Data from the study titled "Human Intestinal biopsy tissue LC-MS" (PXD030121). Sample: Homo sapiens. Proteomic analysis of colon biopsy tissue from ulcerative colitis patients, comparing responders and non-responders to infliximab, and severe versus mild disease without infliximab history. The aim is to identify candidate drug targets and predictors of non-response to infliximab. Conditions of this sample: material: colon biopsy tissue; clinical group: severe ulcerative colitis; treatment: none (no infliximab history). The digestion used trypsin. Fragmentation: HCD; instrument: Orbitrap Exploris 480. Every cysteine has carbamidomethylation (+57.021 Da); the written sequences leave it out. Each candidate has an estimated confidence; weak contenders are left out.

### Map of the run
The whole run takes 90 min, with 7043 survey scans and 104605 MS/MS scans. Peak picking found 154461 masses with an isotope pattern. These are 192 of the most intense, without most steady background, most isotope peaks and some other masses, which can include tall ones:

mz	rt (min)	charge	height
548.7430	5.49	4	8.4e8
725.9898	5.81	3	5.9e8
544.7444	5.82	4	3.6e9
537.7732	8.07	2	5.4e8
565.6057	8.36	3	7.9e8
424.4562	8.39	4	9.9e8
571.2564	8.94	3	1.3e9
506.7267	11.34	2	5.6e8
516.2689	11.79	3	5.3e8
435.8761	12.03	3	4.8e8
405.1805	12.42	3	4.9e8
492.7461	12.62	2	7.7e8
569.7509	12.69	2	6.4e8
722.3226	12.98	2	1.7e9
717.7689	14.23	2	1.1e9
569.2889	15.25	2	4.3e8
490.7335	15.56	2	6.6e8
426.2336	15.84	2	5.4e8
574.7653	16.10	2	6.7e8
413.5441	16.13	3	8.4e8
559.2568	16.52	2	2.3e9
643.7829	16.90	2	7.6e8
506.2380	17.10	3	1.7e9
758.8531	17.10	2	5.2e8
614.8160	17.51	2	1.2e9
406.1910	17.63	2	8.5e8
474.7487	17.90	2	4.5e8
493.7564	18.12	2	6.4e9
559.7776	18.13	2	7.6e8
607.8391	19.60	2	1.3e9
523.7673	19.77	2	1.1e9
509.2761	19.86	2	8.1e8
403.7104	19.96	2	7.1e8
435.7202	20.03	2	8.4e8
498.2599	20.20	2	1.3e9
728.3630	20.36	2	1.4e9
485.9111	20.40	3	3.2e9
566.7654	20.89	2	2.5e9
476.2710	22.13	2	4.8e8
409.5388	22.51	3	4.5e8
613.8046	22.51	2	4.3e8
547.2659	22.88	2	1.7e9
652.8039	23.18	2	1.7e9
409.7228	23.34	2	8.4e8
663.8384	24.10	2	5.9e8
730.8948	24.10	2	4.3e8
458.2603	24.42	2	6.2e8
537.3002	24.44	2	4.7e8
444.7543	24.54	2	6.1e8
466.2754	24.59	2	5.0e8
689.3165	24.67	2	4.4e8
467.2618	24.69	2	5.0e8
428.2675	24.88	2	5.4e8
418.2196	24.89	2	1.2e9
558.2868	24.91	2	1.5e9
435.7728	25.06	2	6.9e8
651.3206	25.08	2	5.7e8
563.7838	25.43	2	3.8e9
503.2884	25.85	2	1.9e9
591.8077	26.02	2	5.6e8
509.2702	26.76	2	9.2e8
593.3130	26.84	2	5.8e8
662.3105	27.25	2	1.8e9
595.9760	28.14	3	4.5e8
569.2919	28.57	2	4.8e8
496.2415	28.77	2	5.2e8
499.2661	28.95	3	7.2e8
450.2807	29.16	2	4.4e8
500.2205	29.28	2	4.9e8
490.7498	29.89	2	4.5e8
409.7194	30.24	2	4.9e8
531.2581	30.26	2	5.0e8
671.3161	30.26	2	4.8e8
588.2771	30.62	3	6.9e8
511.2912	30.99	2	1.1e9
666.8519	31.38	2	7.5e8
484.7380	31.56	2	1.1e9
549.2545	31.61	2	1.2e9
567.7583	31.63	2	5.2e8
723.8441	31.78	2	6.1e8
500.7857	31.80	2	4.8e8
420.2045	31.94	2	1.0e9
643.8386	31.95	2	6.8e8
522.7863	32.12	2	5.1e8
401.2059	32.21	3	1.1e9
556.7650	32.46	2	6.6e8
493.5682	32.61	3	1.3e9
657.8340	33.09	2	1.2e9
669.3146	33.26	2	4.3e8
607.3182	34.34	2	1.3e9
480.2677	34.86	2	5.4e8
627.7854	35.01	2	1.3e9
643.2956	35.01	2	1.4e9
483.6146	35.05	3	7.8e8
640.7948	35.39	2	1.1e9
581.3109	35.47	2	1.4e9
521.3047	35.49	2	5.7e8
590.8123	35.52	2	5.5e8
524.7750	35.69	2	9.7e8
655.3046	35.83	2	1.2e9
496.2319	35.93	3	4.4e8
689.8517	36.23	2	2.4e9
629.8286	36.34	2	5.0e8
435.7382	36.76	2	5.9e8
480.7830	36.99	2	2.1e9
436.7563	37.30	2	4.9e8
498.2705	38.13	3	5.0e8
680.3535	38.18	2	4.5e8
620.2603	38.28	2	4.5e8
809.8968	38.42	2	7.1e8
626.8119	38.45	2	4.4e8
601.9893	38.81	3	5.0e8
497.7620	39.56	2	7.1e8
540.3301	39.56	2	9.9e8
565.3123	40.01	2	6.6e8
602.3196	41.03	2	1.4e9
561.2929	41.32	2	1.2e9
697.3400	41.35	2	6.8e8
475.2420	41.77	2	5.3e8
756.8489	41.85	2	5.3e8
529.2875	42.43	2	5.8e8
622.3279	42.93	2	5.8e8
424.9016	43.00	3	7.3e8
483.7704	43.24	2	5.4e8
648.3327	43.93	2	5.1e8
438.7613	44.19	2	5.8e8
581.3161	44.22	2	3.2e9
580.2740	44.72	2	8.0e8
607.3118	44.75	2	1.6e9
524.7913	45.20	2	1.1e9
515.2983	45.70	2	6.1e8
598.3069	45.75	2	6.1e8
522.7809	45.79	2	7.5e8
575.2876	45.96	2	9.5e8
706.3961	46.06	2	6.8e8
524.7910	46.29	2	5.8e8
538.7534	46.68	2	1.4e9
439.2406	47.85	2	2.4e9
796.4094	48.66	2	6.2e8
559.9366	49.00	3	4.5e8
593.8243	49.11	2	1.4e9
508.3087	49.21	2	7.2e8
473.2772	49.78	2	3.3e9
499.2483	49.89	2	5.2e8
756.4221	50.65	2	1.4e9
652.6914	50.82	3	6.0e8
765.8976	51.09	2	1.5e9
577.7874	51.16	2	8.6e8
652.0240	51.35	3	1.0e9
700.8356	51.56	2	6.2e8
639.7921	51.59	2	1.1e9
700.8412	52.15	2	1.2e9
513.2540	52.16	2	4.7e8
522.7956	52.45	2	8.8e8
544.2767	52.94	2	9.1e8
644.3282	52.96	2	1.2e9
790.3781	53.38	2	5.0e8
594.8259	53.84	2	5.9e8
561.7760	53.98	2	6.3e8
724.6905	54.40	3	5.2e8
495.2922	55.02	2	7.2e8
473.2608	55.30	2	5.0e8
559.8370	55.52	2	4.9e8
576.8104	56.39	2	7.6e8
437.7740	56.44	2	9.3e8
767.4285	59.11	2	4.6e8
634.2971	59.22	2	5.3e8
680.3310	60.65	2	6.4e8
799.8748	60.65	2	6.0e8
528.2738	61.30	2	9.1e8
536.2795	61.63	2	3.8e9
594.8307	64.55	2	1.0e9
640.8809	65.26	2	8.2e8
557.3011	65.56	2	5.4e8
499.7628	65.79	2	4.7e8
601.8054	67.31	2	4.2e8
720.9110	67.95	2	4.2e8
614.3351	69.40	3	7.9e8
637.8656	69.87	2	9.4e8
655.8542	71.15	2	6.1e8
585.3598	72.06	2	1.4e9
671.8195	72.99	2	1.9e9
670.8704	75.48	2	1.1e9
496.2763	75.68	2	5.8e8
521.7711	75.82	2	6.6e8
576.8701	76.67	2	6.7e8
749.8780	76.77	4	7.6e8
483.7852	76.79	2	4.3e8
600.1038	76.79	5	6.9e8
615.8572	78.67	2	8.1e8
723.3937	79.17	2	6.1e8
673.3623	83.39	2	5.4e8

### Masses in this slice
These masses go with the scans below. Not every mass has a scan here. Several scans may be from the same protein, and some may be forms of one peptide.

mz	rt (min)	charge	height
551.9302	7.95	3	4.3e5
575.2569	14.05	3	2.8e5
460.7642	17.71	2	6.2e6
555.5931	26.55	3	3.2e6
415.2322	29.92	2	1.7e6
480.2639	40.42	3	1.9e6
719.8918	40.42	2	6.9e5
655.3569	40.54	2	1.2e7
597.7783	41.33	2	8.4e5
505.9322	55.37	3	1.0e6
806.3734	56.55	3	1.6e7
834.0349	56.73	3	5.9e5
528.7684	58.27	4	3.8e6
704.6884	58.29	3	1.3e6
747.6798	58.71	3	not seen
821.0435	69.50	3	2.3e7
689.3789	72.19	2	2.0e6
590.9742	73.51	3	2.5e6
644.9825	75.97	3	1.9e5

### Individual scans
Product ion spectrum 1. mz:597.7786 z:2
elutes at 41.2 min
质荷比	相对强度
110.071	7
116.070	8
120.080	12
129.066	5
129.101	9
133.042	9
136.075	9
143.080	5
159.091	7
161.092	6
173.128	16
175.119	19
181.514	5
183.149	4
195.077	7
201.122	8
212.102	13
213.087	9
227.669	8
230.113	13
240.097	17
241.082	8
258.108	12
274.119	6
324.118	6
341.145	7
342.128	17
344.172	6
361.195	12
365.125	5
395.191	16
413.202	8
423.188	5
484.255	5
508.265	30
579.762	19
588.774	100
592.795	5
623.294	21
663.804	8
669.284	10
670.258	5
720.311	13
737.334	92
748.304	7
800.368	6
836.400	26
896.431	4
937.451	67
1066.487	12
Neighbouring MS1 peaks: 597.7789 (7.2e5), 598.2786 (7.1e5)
Call: QETVNDFWR (prob. 99%)
From: Receptor-type tyrosine-protein phosphatase epsilon (PTPRE, P23469)
Peak labels:
- 175.119: y1+
- 361.195: y2+
- 508.265: y3+
- 623.294: y4+
- 737.334: y5+
- 836.400: y6+
- 937.451: y7+
- 1066.487: y8+
- 258.108: b2+
- 344.172: y2-NH3+
- 720.311: y5-NH3+
- 240.097: b2-H2O+
- 241.082: b2-NH3+
- 341.145: b3-H2O+
- 342.128: b3-NH3+
- 669.284: b6-H2O+
- 670.258: b6-NH3+
- 230.113: a2+
- 588.774: precursor-H2O++
- 173.128: internal TV-CO
- 201.122: internal TV
- 120.080: immonium F
- 159.091: immonium W

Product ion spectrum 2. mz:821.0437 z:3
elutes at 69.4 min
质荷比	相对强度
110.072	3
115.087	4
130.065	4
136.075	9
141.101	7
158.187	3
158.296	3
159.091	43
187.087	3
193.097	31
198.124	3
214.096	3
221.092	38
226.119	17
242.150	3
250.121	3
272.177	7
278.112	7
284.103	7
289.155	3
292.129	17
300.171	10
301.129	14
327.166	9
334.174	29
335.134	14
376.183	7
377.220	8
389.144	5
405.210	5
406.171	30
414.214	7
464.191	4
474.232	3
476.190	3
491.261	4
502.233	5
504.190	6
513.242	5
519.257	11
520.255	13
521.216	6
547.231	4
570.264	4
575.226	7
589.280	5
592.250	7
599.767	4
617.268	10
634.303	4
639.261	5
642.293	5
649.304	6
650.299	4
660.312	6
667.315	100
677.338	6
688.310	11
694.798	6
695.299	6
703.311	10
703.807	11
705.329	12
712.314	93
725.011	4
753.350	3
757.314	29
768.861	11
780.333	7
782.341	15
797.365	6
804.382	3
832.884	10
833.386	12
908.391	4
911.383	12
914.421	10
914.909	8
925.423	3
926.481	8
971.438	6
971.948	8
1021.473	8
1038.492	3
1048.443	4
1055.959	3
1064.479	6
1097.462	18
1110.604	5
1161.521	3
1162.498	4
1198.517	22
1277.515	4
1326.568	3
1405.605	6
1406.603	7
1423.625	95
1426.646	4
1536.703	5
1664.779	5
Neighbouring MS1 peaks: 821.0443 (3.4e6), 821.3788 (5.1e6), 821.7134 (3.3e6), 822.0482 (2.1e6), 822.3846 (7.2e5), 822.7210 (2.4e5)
Call: GYIWNYGAIPQTWEDPGHNDK (prob. 99%)
From: Inorganic pyrophosphatase (PPA1, Q15181)
Peak labels:
- 376.183: y3+
- 513.242: y4+
- 570.264: y5+
- 667.315: y6+
- 782.341: y7+
- 911.383: y8+
- 1097.462: y9+
- 1198.517: y10+
- 599.767: y10++
- 1326.568: y11+
- 1423.625: y12+
- 712.314: y12++
- 1536.703: y13+
- 768.861: y13++
- 804.382: y14++
- 1664.779: y15+
- 832.884: y15++
- 914.421: y16++
- 971.438: y17++
- 1064.479: y18++
- 221.092: b2+
- 334.174: b3+
- 520.255: b4+
- 634.303: b5+
- 797.365: b6+
- 925.423: b8+
- 1038.492: b9+
- 649.304: y6-H2O+
- 650.299: y6-NH3+
- 1405.605: y12-H2O+
- 1406.603: y12-NH3+
- 703.311: y12-H2O++
- 703.807: y12-NH3++
- 1055.959: y18-NH3++
- 617.268: b5-NH3+
- 780.333: b6-NH3+
- 908.391: b8-NH3+
- 1021.473: b9-NH3+
- 193.097: a2+
- 198.124: internal PQ-CO
- 226.119: internal PQ
- 242.150: internal GAI
- 250.121: internal NY-CO
- 272.177: internal IW-CO
- 278.112: internal NY
- 292.129: internal YGA
- 300.171: internal IW
- 301.129: internal WN
- 327.166: internal PQT
- 335.134: internal NYG
- 405.210: internal YGAI
- 406.171: internal NYGA
- 414.214: internal IWN
- 464.191: internal WNY
- 521.216: internal WNYG
- 757.314: internal PQTWED
- 110.072: immonium H
- 136.075: immonium Y
- 159.091: immonium W
- 833.386: y15++ M+1
- 971.948: y17++ M+1

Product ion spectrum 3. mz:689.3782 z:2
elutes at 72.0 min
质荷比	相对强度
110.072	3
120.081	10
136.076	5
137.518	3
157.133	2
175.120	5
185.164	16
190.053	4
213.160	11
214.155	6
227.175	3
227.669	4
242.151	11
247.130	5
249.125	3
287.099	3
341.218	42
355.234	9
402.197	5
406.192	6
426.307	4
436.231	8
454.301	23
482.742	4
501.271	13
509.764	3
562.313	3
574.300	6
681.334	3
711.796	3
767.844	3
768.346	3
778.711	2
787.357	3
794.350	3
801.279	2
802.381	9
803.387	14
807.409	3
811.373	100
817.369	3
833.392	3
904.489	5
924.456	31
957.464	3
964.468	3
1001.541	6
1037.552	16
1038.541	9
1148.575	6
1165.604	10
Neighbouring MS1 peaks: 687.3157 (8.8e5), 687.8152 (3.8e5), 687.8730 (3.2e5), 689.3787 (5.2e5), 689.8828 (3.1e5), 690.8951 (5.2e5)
Call: VIQIIPYDFNR (prob. 99%)
From: Receptor-type tyrosine-protein phosphatase epsilon (PTPRE, P23469)
Peak labels:
- 175.120: y1+
- 436.231: y3+
- 811.373: y6+
- 406.192: y6++
- 924.456: y7+
- 1037.552: y8+
- 1165.604: y9+
- 213.160: b2+
- 341.218: b3+
- 454.301: b4+
- 794.350: y6-NH3+
- 1148.575: y9-NH3+
- 574.300: y9-H2O++
- 185.164: a2+
- 426.307: a4+
- 214.155: internal IQ-CO
- 227.175: internal II
- 242.151: internal IQ
- 355.234: internal IQI
- 120.081: immonium F
- 136.076: immonium Y

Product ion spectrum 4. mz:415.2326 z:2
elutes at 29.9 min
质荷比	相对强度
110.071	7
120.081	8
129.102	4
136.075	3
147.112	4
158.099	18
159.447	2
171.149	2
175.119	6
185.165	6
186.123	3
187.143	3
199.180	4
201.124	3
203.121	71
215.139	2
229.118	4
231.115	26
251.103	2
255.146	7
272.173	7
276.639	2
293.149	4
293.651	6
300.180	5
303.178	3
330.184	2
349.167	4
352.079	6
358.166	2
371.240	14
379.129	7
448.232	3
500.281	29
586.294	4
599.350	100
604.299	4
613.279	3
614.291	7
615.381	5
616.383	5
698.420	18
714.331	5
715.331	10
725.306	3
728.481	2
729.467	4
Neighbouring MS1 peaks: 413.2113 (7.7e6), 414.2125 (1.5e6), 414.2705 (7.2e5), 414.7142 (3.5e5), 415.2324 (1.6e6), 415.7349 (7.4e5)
Call: MVVEVPR (prob. 99%)
From: Inorganic pyrophosphatase (PPA1, Q15181)
Peak labels:
- 175.119: y1+
- 272.173: y2+
- 371.240: y3+
- 500.281: y4+
- 599.350: y5+
- 300.180: y5++
- 698.420: y6+
- 231.115: b2+
- 330.184: b3+
- 255.146: y2-NH3+
- 203.121: a2+
- 201.124: internal VE-CO
- 229.118: internal VE

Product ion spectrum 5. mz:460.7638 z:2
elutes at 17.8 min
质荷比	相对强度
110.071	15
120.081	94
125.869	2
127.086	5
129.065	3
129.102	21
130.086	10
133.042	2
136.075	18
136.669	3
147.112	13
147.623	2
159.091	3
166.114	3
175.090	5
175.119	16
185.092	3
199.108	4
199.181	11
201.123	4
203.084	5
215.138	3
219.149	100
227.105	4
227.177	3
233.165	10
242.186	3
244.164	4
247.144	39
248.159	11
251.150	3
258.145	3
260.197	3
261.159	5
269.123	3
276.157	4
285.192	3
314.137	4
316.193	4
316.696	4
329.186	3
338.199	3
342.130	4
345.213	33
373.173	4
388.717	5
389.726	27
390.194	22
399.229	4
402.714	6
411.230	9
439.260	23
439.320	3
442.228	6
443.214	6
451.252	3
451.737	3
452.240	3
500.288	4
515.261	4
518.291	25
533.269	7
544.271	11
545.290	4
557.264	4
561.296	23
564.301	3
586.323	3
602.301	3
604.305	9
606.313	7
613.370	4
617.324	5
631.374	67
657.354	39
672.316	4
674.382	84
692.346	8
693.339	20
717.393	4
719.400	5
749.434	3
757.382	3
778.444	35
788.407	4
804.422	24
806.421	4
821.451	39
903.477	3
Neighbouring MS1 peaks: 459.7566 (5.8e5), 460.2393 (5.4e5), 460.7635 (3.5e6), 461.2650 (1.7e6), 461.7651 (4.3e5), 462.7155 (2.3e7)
Call: VFLK(carb)NEK (prob. 90%)
From: Inorganic pyrophosphatase (PPA1, Q15181)
Peak labels:
- 147.112: y1+
- 276.157: y2+
- 390.194: y3+
- 561.296: y4+
- 674.382: y5+
- 821.451: y6+
- 411.230: y6++
- 247.144: b2+
- 129.102: y1-H2O+
- 130.086: y1-NH3+
- 258.145: y2-H2O+
- 373.173: y3-NH3+
- 544.271: y4-NH3+
- 657.354: y5-NH3+
- 329.186: y5-NH3++
- 804.422: y6-NH3+
- 402.714: y6-NH3++
- 757.382: b6-NH3+
- 219.149: a2+
- 233.165: internal FL-CO
- 261.159: internal FL
- 285.192: internal LK(carb)
- 120.081: immonium F

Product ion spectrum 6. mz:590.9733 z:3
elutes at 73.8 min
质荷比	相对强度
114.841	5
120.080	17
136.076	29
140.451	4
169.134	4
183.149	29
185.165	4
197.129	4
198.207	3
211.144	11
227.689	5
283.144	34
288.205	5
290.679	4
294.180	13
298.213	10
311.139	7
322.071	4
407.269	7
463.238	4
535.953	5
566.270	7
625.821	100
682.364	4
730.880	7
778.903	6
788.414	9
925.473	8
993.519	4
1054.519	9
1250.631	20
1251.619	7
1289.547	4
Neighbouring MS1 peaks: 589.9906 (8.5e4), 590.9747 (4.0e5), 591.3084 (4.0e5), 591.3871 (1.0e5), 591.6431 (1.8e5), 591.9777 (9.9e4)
Call: YFPIPVEHLEEEIR (prob. 99%)
From: Receptor-type tyrosine-protein phosphatase epsilon (PTPRE, P23469)
Peak labels:
- 288.205: y2+
- 788.414: y6+
- 925.473: y7+
- 463.238: y7++
- 1054.519: y8+
- 1250.631: y10+
- 625.821: y10++
- 682.364: y11++
- 730.880: y12++
- 311.139: b2+
- 283.144: a2+
- 169.134: internal PV-CO
- 183.149: internal PI-CO
- 197.129: internal PV
- 211.144: internal PI
- 120.080: immonium F
- 136.076: immonium Y

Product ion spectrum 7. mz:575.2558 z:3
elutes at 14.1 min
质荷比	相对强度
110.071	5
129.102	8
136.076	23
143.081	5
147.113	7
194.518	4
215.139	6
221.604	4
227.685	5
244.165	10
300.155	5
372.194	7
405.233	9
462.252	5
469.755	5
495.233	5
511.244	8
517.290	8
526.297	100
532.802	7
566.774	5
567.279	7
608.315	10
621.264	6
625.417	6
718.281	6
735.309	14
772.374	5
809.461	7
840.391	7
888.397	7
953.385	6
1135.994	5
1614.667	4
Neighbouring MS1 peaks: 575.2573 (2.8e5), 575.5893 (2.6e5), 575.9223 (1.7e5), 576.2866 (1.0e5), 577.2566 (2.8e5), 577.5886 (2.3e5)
Call: AATHNLYSMNDCAQK (prob. 99%)
From: N-terminal kinase-like protein (SCYL1, Q96KG9)
Peak labels:
- 147.113: y1+
- 621.264: y5+
- 735.309: y6+
- 953.385: y8+
- 143.081: b2+
- 495.233: b5+
- 608.315: b6+
- 129.102: y1-H2O+
- 718.281: y6-NH3+
- 840.391: b8-H2O+
- 110.071: immonium H
- 136.076: immonium Y

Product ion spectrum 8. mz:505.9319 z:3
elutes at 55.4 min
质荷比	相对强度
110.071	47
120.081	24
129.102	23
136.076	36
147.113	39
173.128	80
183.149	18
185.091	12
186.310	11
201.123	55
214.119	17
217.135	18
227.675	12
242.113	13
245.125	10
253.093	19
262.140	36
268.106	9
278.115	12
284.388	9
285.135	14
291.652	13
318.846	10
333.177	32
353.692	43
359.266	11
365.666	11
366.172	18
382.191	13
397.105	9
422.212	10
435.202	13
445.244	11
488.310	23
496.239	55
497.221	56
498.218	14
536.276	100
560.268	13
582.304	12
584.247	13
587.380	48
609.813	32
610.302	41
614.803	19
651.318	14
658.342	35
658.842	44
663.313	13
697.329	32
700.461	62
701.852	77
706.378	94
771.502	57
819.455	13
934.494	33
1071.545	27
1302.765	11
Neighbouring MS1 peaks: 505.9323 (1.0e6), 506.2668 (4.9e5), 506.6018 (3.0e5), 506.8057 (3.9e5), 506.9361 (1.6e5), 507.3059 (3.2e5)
Call: ISPFHDIPIYADK (prob. 99%)
From: Inorganic pyrophosphatase (PPA1, Q15181)
Peak labels:
- 147.113: y1+
- 262.140: y2+
- 333.177: y3+
- 496.239: y4+
- 706.378: y6+
- 353.692: y6++
- 819.455: y7+
- 934.494: y8+
- 1071.545: y9+
- 536.276: y9++
- 609.813: y10++
- 658.342: y11++
- 701.852: y12++
- 201.123: b2+
- 445.244: b4+
- 582.304: b5+
- 291.652: b5++
- 697.329: b6+
- 129.102: y1-H2O+
- 173.128: a2+
- 185.091: internal SP
- 253.093: internal HD
- 285.135: internal FH
- 560.268: internal PIYAD
- 610.302: internal PFHDI
- 110.071: immonium H
- 120.081: immonium F
- 136.076: immonium Y
- 658.842: y11++ M+1

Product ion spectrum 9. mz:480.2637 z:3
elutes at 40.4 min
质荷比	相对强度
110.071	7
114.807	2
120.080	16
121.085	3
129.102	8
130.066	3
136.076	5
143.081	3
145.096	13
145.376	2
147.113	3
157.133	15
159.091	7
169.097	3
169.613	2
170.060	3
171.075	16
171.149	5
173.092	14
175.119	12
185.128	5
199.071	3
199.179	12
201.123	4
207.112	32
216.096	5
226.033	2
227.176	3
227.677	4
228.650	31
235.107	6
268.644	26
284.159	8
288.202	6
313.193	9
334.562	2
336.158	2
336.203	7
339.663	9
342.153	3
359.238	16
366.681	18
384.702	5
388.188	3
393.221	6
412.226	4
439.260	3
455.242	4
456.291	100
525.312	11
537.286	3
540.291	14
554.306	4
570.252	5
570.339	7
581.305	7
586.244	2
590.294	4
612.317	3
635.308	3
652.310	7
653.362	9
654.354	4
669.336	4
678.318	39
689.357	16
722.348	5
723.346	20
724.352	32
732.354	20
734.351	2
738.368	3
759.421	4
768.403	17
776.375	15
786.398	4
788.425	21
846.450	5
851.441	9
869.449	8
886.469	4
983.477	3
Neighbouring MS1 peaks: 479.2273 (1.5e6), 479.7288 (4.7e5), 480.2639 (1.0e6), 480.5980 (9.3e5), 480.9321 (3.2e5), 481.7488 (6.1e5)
Call: VVHGFLDTNPAIR (prob. 99%)
From: N-terminal kinase-like protein (SCYL1, Q96KG9)
Peak labels:
- 175.119: y1+
- 288.202: y2+
- 359.238: y3+
- 456.291: y4+
- 228.650: y4++
- 570.339: y5+
- 786.398: y7+
- 336.203: b3+
- 393.221: b4+
- 540.291: b5+
- 768.403: b7+
- 384.702: b7++
- 869.449: b8+
- 983.477: b9+
- 439.260: y4-NH3+
- 653.362: y6-H2O+
- 654.354: y6-NH3+
- 612.317: y11-NH3++
- 851.441: b8-H2O+
- 171.149: a2+
- 342.153: internal HGF
- 455.242: internal HGFL
- 110.071: immonium H
- 120.080: immonium F
- 121.085: immonium F M+1

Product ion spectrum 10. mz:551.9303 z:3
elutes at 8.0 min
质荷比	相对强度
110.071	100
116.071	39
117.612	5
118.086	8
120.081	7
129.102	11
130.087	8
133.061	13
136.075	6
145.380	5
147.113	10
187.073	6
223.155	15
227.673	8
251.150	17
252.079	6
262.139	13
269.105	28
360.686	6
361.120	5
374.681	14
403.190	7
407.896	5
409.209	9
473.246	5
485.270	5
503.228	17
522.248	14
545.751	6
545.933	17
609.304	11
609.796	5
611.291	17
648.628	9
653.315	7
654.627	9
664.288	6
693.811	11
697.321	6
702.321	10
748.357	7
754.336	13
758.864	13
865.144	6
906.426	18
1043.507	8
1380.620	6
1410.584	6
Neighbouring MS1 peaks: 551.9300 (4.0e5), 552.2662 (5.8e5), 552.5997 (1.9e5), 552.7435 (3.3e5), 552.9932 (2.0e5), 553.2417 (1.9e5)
Call: HLQTMHGTTTHFDK (prob. 99%)
From: Receptor-type tyrosine-protein phosphatase epsilon (PTPRE, P23469)
Peak labels:
- 147.113: y1+
- 262.139: y2+
- 409.209: y3+
- 522.248: y9++
- 702.321: y12++
- 758.864: y13++
- 251.150: b2+
- 611.291: b5+
- 748.357: b6+
- 374.681: b6++
- 403.190: b7++
- 906.426: b8+
- 754.336: b13++
- 129.102: y1-H2O+
- 130.087: y1-NH3+
- 693.811: y12-NH3++
- 545.751: b10-H2O++
- 223.155: a2+
- 545.933: precursor-H2O+++
- 269.105: internal MH
- 110.071: immonium H
- 120.081: immonium F

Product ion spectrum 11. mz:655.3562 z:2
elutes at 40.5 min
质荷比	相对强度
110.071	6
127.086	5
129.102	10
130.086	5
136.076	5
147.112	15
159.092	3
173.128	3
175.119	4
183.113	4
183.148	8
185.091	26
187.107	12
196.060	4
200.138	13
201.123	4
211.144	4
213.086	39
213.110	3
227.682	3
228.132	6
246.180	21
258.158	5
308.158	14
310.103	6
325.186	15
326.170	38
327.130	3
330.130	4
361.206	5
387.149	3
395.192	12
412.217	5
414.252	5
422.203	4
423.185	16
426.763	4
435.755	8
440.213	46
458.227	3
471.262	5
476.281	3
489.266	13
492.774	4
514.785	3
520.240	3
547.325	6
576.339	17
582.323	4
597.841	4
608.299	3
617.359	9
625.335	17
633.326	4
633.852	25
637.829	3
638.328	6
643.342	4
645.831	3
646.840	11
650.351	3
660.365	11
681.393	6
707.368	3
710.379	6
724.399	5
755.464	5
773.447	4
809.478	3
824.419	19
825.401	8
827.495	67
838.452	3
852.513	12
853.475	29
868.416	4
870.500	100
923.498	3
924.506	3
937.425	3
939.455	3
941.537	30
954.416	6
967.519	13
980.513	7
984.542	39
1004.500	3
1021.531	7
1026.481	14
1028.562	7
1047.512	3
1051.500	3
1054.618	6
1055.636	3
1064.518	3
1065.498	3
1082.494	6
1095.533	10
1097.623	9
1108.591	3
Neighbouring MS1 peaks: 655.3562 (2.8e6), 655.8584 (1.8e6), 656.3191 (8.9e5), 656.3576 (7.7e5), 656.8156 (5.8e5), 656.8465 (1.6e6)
Call: DPLNPIK(carb)QDVK (prob. 90%)
From: Inorganic pyrophosphatase (PPA1, Q15181)
Peak labels:
- 147.112: y1+
- 246.180: y2+
- 361.206: y3+
- 489.266: y4+
- 660.365: y5+
- 773.447: y6+
- 870.500: y7+
- 435.755: y7++
- 984.542: y8+
- 492.774: y8++
- 1097.623: y9+
- 597.841: y10++
- 213.086: b2+
- 326.170: b3+
- 440.213: b4+
- 650.351: b6+
- 129.102: y1-H2O+
- 130.086: y1-NH3+
- 643.342: y5-NH3+
- 853.475: y7-NH3+
- 967.519: y8-NH3+
- 308.158: b3-H2O+
- 422.203: b4-H2O+
- 423.185: b4-NH3+
- 520.240: b5-NH3+
- 633.326: b6-NH3+
- 1047.512: b9-NH3+
- 185.091: a2+
- 412.217: a4+
- 646.840: precursor-NH3++
- 183.148: internal PL-CO
- 200.138: internal LN-CO
- 211.144: internal PL
- 228.132: internal LN
- 325.186: internal PLN
- 724.399: internal PIK(carb)QDV

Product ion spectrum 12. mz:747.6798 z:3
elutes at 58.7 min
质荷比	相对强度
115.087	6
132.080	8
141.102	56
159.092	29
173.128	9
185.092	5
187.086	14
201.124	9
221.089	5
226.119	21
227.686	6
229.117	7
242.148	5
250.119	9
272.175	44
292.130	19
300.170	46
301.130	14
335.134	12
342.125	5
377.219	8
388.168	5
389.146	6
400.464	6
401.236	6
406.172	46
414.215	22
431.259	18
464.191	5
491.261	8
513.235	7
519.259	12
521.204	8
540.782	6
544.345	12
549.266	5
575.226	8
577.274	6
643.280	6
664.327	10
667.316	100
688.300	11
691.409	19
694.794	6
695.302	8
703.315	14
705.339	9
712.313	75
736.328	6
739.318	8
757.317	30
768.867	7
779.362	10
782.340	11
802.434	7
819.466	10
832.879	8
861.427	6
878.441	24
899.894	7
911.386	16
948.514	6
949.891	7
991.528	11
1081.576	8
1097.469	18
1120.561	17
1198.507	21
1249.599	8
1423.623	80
Against scan 2, this peptide measures about 220.09 Da lighter. The peaks in common include scan 2's y7+, y8+, y9+, y10+, y12+, y12++, y13++ and y15++. Moved by the same mass: scan 2's b4+ to 300.170 (b2+ here), b5+ to 414.215 (b3+ here), b6+ to 577.274 (b4+ here), b8+ to 705.339 (b6+ here).
Call: IWNYGAIPQTWEDPGHNDK (prob. 99%)
From: Inorganic pyrophosphatase (PPA1, Q15181)
Peak labels:
- 513.235: y4+
- 667.316: y6+
- 782.340: y7+
- 911.386: y8+
- 1097.469: y9+
- 1198.507: y10+
- 1423.623: y12+
- 712.313: y12++
- 768.867: y13++
- 832.879: y15++
- 300.170: b2+
- 414.215: b3+
- 577.274: b4+
- 705.339: b6+
- 703.315: y12-H2O++
- 688.300: b6-NH3+
- 272.175: a2+
- 226.119: internal PQ
- 242.148: internal GAI
- 292.130: internal YGA
- 301.130: internal WN
- 335.134: internal NYG
- 406.172: internal NYGA
- 464.191: internal WNY
- 757.317: internal PQTWED
- 159.092: immonium W

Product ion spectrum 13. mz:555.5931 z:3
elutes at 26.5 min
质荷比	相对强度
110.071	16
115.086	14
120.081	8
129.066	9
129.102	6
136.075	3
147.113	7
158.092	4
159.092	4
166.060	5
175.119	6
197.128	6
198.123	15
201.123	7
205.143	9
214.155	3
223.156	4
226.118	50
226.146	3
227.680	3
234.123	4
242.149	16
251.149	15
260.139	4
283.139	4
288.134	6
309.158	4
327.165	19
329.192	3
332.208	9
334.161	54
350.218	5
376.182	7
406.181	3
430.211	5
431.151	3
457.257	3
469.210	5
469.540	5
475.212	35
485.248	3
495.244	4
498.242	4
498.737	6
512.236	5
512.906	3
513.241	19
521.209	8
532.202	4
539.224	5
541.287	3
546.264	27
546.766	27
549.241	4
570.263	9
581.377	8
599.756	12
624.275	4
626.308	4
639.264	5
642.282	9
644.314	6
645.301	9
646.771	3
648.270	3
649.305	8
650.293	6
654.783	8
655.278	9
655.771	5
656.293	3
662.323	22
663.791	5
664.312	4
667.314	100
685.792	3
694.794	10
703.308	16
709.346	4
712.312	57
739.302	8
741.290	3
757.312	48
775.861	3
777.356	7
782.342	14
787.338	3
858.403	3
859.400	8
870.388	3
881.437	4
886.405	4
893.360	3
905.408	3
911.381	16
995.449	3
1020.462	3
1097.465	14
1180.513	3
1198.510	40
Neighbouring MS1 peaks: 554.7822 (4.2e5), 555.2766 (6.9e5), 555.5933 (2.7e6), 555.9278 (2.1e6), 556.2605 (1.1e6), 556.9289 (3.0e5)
Compared with scan 12, the neutral mass is about 576.26 Da lighter. Recurring here: that scan's y4+, y6+, y7+, y8+, y9+, y10+ and y12++.
Call: GAIPQTWEDPGHNDK (prob. 99%)
From: Inorganic pyrophosphatase (PPA1, Q15181)
Peak labels:
- 147.113: y1+
- 376.182: y3+
- 513.241: y4+
- 570.263: y5+
- 667.314: y6+
- 334.161: y6++
- 782.342: y7+
- 911.381: y8+
- 1097.465: y9+
- 549.241: y9++
- 1198.510: y10+
- 599.756: y10++
- 663.791: y11++
- 712.312: y12++
- 475.212: y12+++
- 512.906: y13+++
- 129.066: b2+
- 242.149: b3+
- 645.301: b12++
- 129.102: y1-H2O+
- 649.305: y6-H2O+
- 650.293: y6-NH3+
- 1180.513: y10-H2O+
- 654.783: y11-H2O++
- 655.278: y11-NH3++
- 703.308: y12-H2O++
- 214.155: a3+
- 198.123: internal PQ-CO
- 226.118: internal PQ
- 260.139: internal TW-CO
- 288.134: internal TW
- 327.165: internal PQT
- 406.181: internal PGHN
- 521.209: internal PGHND
- 532.202: internal TWED
- 642.282: internal PQTWE
- 757.312: internal PQTWED
- 110.071: immonium H
- 159.092: immonium W

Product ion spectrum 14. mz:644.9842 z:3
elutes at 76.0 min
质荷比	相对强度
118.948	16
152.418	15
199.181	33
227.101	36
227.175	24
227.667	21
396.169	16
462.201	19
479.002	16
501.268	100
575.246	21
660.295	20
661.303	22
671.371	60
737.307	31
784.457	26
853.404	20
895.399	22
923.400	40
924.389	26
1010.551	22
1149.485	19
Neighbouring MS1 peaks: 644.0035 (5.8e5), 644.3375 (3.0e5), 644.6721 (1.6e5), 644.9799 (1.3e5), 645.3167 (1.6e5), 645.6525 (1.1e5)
Call: (pyro)-QFHFHGWPEIGIPAEGK (prob. 90%)
From: Receptor-type tyrosine-protein phosphatase epsilon (PTPRE, P23469)
Peak labels:
- 501.268: y5+
- 671.371: y7+
- 784.457: y8+
- 1010.551: y10+
- 396.169: b3+
- 737.307: b6+
- 923.400: b7+
- 462.201: b7++
- 1149.485: b9+
- 575.246: b9++
- 660.295: b11++
- 895.399: a7+
- 227.101: internal PE

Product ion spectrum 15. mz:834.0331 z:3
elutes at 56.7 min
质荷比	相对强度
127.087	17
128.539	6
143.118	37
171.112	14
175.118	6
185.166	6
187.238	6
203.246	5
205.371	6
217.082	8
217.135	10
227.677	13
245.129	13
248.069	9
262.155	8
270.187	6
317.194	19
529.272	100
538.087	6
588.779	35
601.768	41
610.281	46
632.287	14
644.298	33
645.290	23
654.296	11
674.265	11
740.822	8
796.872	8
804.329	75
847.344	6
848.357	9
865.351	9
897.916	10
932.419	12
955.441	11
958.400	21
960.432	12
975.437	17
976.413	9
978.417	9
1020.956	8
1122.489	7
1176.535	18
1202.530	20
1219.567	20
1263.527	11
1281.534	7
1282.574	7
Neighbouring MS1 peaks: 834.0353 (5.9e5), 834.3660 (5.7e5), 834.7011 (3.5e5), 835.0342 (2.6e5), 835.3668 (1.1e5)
Call: GISCMNTTLSESPFK(carb)CDPDAAR (prob. 40%)
From: Inorganic pyrophosphatase (PPA1, Q15181), if the peptide is right
Peak labels:
- 175.118: y1+
- 317.194: y3+
- 529.272: y5+
- 644.298: y6+
- 804.329: y7+
- 975.437: y8+
- 1122.489: y9+
- 1219.567: y10+
- 610.281: y10++
- 171.112: b2+
- 865.351: b8+
- 1281.534: b12+
- 958.400: y8-NH3+
- 1202.530: y10-NH3+
- 601.768: y10-NH3++
- 645.290: y11-NH3++
- 847.344: b8-H2O+
- 960.432: b9-H2O+
- 1263.527: b12-H2O+
- 143.118: a2+
- 217.082: internal SE
- 217.135: internal PF-CO
- 245.129: internal PF
- 248.069: internal SC

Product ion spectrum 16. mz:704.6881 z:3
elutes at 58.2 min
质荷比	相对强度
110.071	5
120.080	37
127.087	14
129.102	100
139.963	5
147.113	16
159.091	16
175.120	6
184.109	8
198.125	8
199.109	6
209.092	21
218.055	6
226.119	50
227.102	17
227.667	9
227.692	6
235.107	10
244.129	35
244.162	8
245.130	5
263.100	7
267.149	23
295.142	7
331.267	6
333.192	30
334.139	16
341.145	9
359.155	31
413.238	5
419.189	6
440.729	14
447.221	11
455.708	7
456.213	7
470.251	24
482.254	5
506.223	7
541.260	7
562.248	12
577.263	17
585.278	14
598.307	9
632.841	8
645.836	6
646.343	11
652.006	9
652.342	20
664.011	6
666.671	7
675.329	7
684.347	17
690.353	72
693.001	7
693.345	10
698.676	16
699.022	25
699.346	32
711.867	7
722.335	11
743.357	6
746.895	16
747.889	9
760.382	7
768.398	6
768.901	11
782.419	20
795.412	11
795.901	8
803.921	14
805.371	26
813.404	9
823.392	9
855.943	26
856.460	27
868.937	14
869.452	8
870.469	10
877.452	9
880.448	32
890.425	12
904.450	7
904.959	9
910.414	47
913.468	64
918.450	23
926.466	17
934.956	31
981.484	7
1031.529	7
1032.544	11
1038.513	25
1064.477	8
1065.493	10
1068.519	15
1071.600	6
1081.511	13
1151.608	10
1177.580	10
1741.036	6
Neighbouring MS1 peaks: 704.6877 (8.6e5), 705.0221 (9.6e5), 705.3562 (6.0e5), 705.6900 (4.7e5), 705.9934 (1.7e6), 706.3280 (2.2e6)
Call: DKDFAIDIIK(carb)STHDHWK (prob. 90%)
From: Inorganic pyrophosphatase (PPA1, Q15181)
Peak labels:
- 147.113: y1+
- 333.192: y2+
- 470.251: y3+
- 585.278: y4+
- 722.335: y5+
- 823.392: y6+
- 910.414: y7+
- 455.708: y7++
- 1081.511: y8+
- 541.260: y8++
- 711.867: y11++
- 768.398: y12++
- 803.921: y13++
- 877.452: y14++
- 934.956: y15++
- 244.129: b2+
- 359.155: b3+
- 506.223: b4+
- 577.263: b5+
- 690.353: b6+
- 805.371: b7+
- 918.450: b8+
- 1031.529: b9+
- 890.425: b15++
- 129.102: y1-H2O+
- 1064.477: y8-NH3+
- 1177.580: y9-NH3+
- 645.836: y10-NH3++
- 795.412: y13-NH3++
- 868.937: y14-NH3++
- 926.466: y15-NH3++
- 226.119: b2-H2O+
- 227.102: b2-NH3+
- 341.145: b3-H2O+
- 813.404: b14-NH3++
- 698.676: precursor-H2O+++
- 699.022: precursor-NH3+++
- 235.107: internal DF-CO
- 263.100: internal DF
- 334.139: internal DFA
- 413.238: internal AIDI
- 447.221: internal DFAI
- 110.071: immonium H
- 120.080: immonium F
- 159.091: immonium W
- 456.213: y7++ M+1
- 768.901: y12++ M+1

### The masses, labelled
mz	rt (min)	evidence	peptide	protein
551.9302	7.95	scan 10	HLQTMHGTTTHFDK	PTPRE
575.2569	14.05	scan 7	AATHNLYSMNDCAQK	SCYL1
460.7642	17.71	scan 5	VFLK(carb)NEK	PPA1
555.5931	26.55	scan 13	GAIPQTWEDPGHNDK	PPA1
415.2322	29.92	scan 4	MVVEVPR	PPA1
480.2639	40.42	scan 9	VVHGFLDTNPAIR	SCYL1
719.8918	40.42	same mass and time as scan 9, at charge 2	VVHGFLDTNPAIR	SCYL1
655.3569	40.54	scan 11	DPLNPIK(carb)QDVK	PPA1
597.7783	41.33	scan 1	QETVNDFWR	PTPRE
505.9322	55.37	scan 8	ISPFHDIPIYADK	PPA1
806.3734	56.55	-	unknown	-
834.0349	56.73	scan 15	GISCMNTTLSESPFK(carb)CDPDAAR (only a guess)	PPA1, if the peptide is right
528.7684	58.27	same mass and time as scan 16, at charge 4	DKDFAIDIIK(carb)STHDHWK	PPA1
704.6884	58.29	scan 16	DKDFAIDIIK(carb)STHDHWK	PPA1
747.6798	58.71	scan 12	IWNYGAIPQTWEDPGHNDK	PPA1
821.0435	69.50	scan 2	GYIWNYGAIPQTWEDPGHNDK	PPA1
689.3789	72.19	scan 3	VIQIIPYDFNR	PTPRE
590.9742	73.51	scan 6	YFPIPVEHLEEEIR	PTPRE
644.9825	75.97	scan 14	(pyro)-QFHFHGWPEIGIPAEGK	PTPRE

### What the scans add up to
- Scans 1, 3, 6, 10 and 14: 5 peptides of Receptor-type tyrosine-protein phosphatase epsilon (PTPRE, P23469). These scans cover residues 112-125, 212-220, 410-423, 457-467 and 589-605 of its 700 residues.
- Scans 2, 4, 5, 8, 11, 12, 13 and 16: 8 peptides of Inorganic pyrophosphatase (PPA1, Q15181). These scans cover residues 19-25, 29-41, 46-52, 64-74, 89-109 and 212-228 of its 289 residues. Scan 15 may belong here too.
- Scans 7 and 9: 2 peptides of N-terminal kinase-like protein (SCYL1, Q96KG9). These scans cover residues 393-405 and 492-506 of its 808 residues.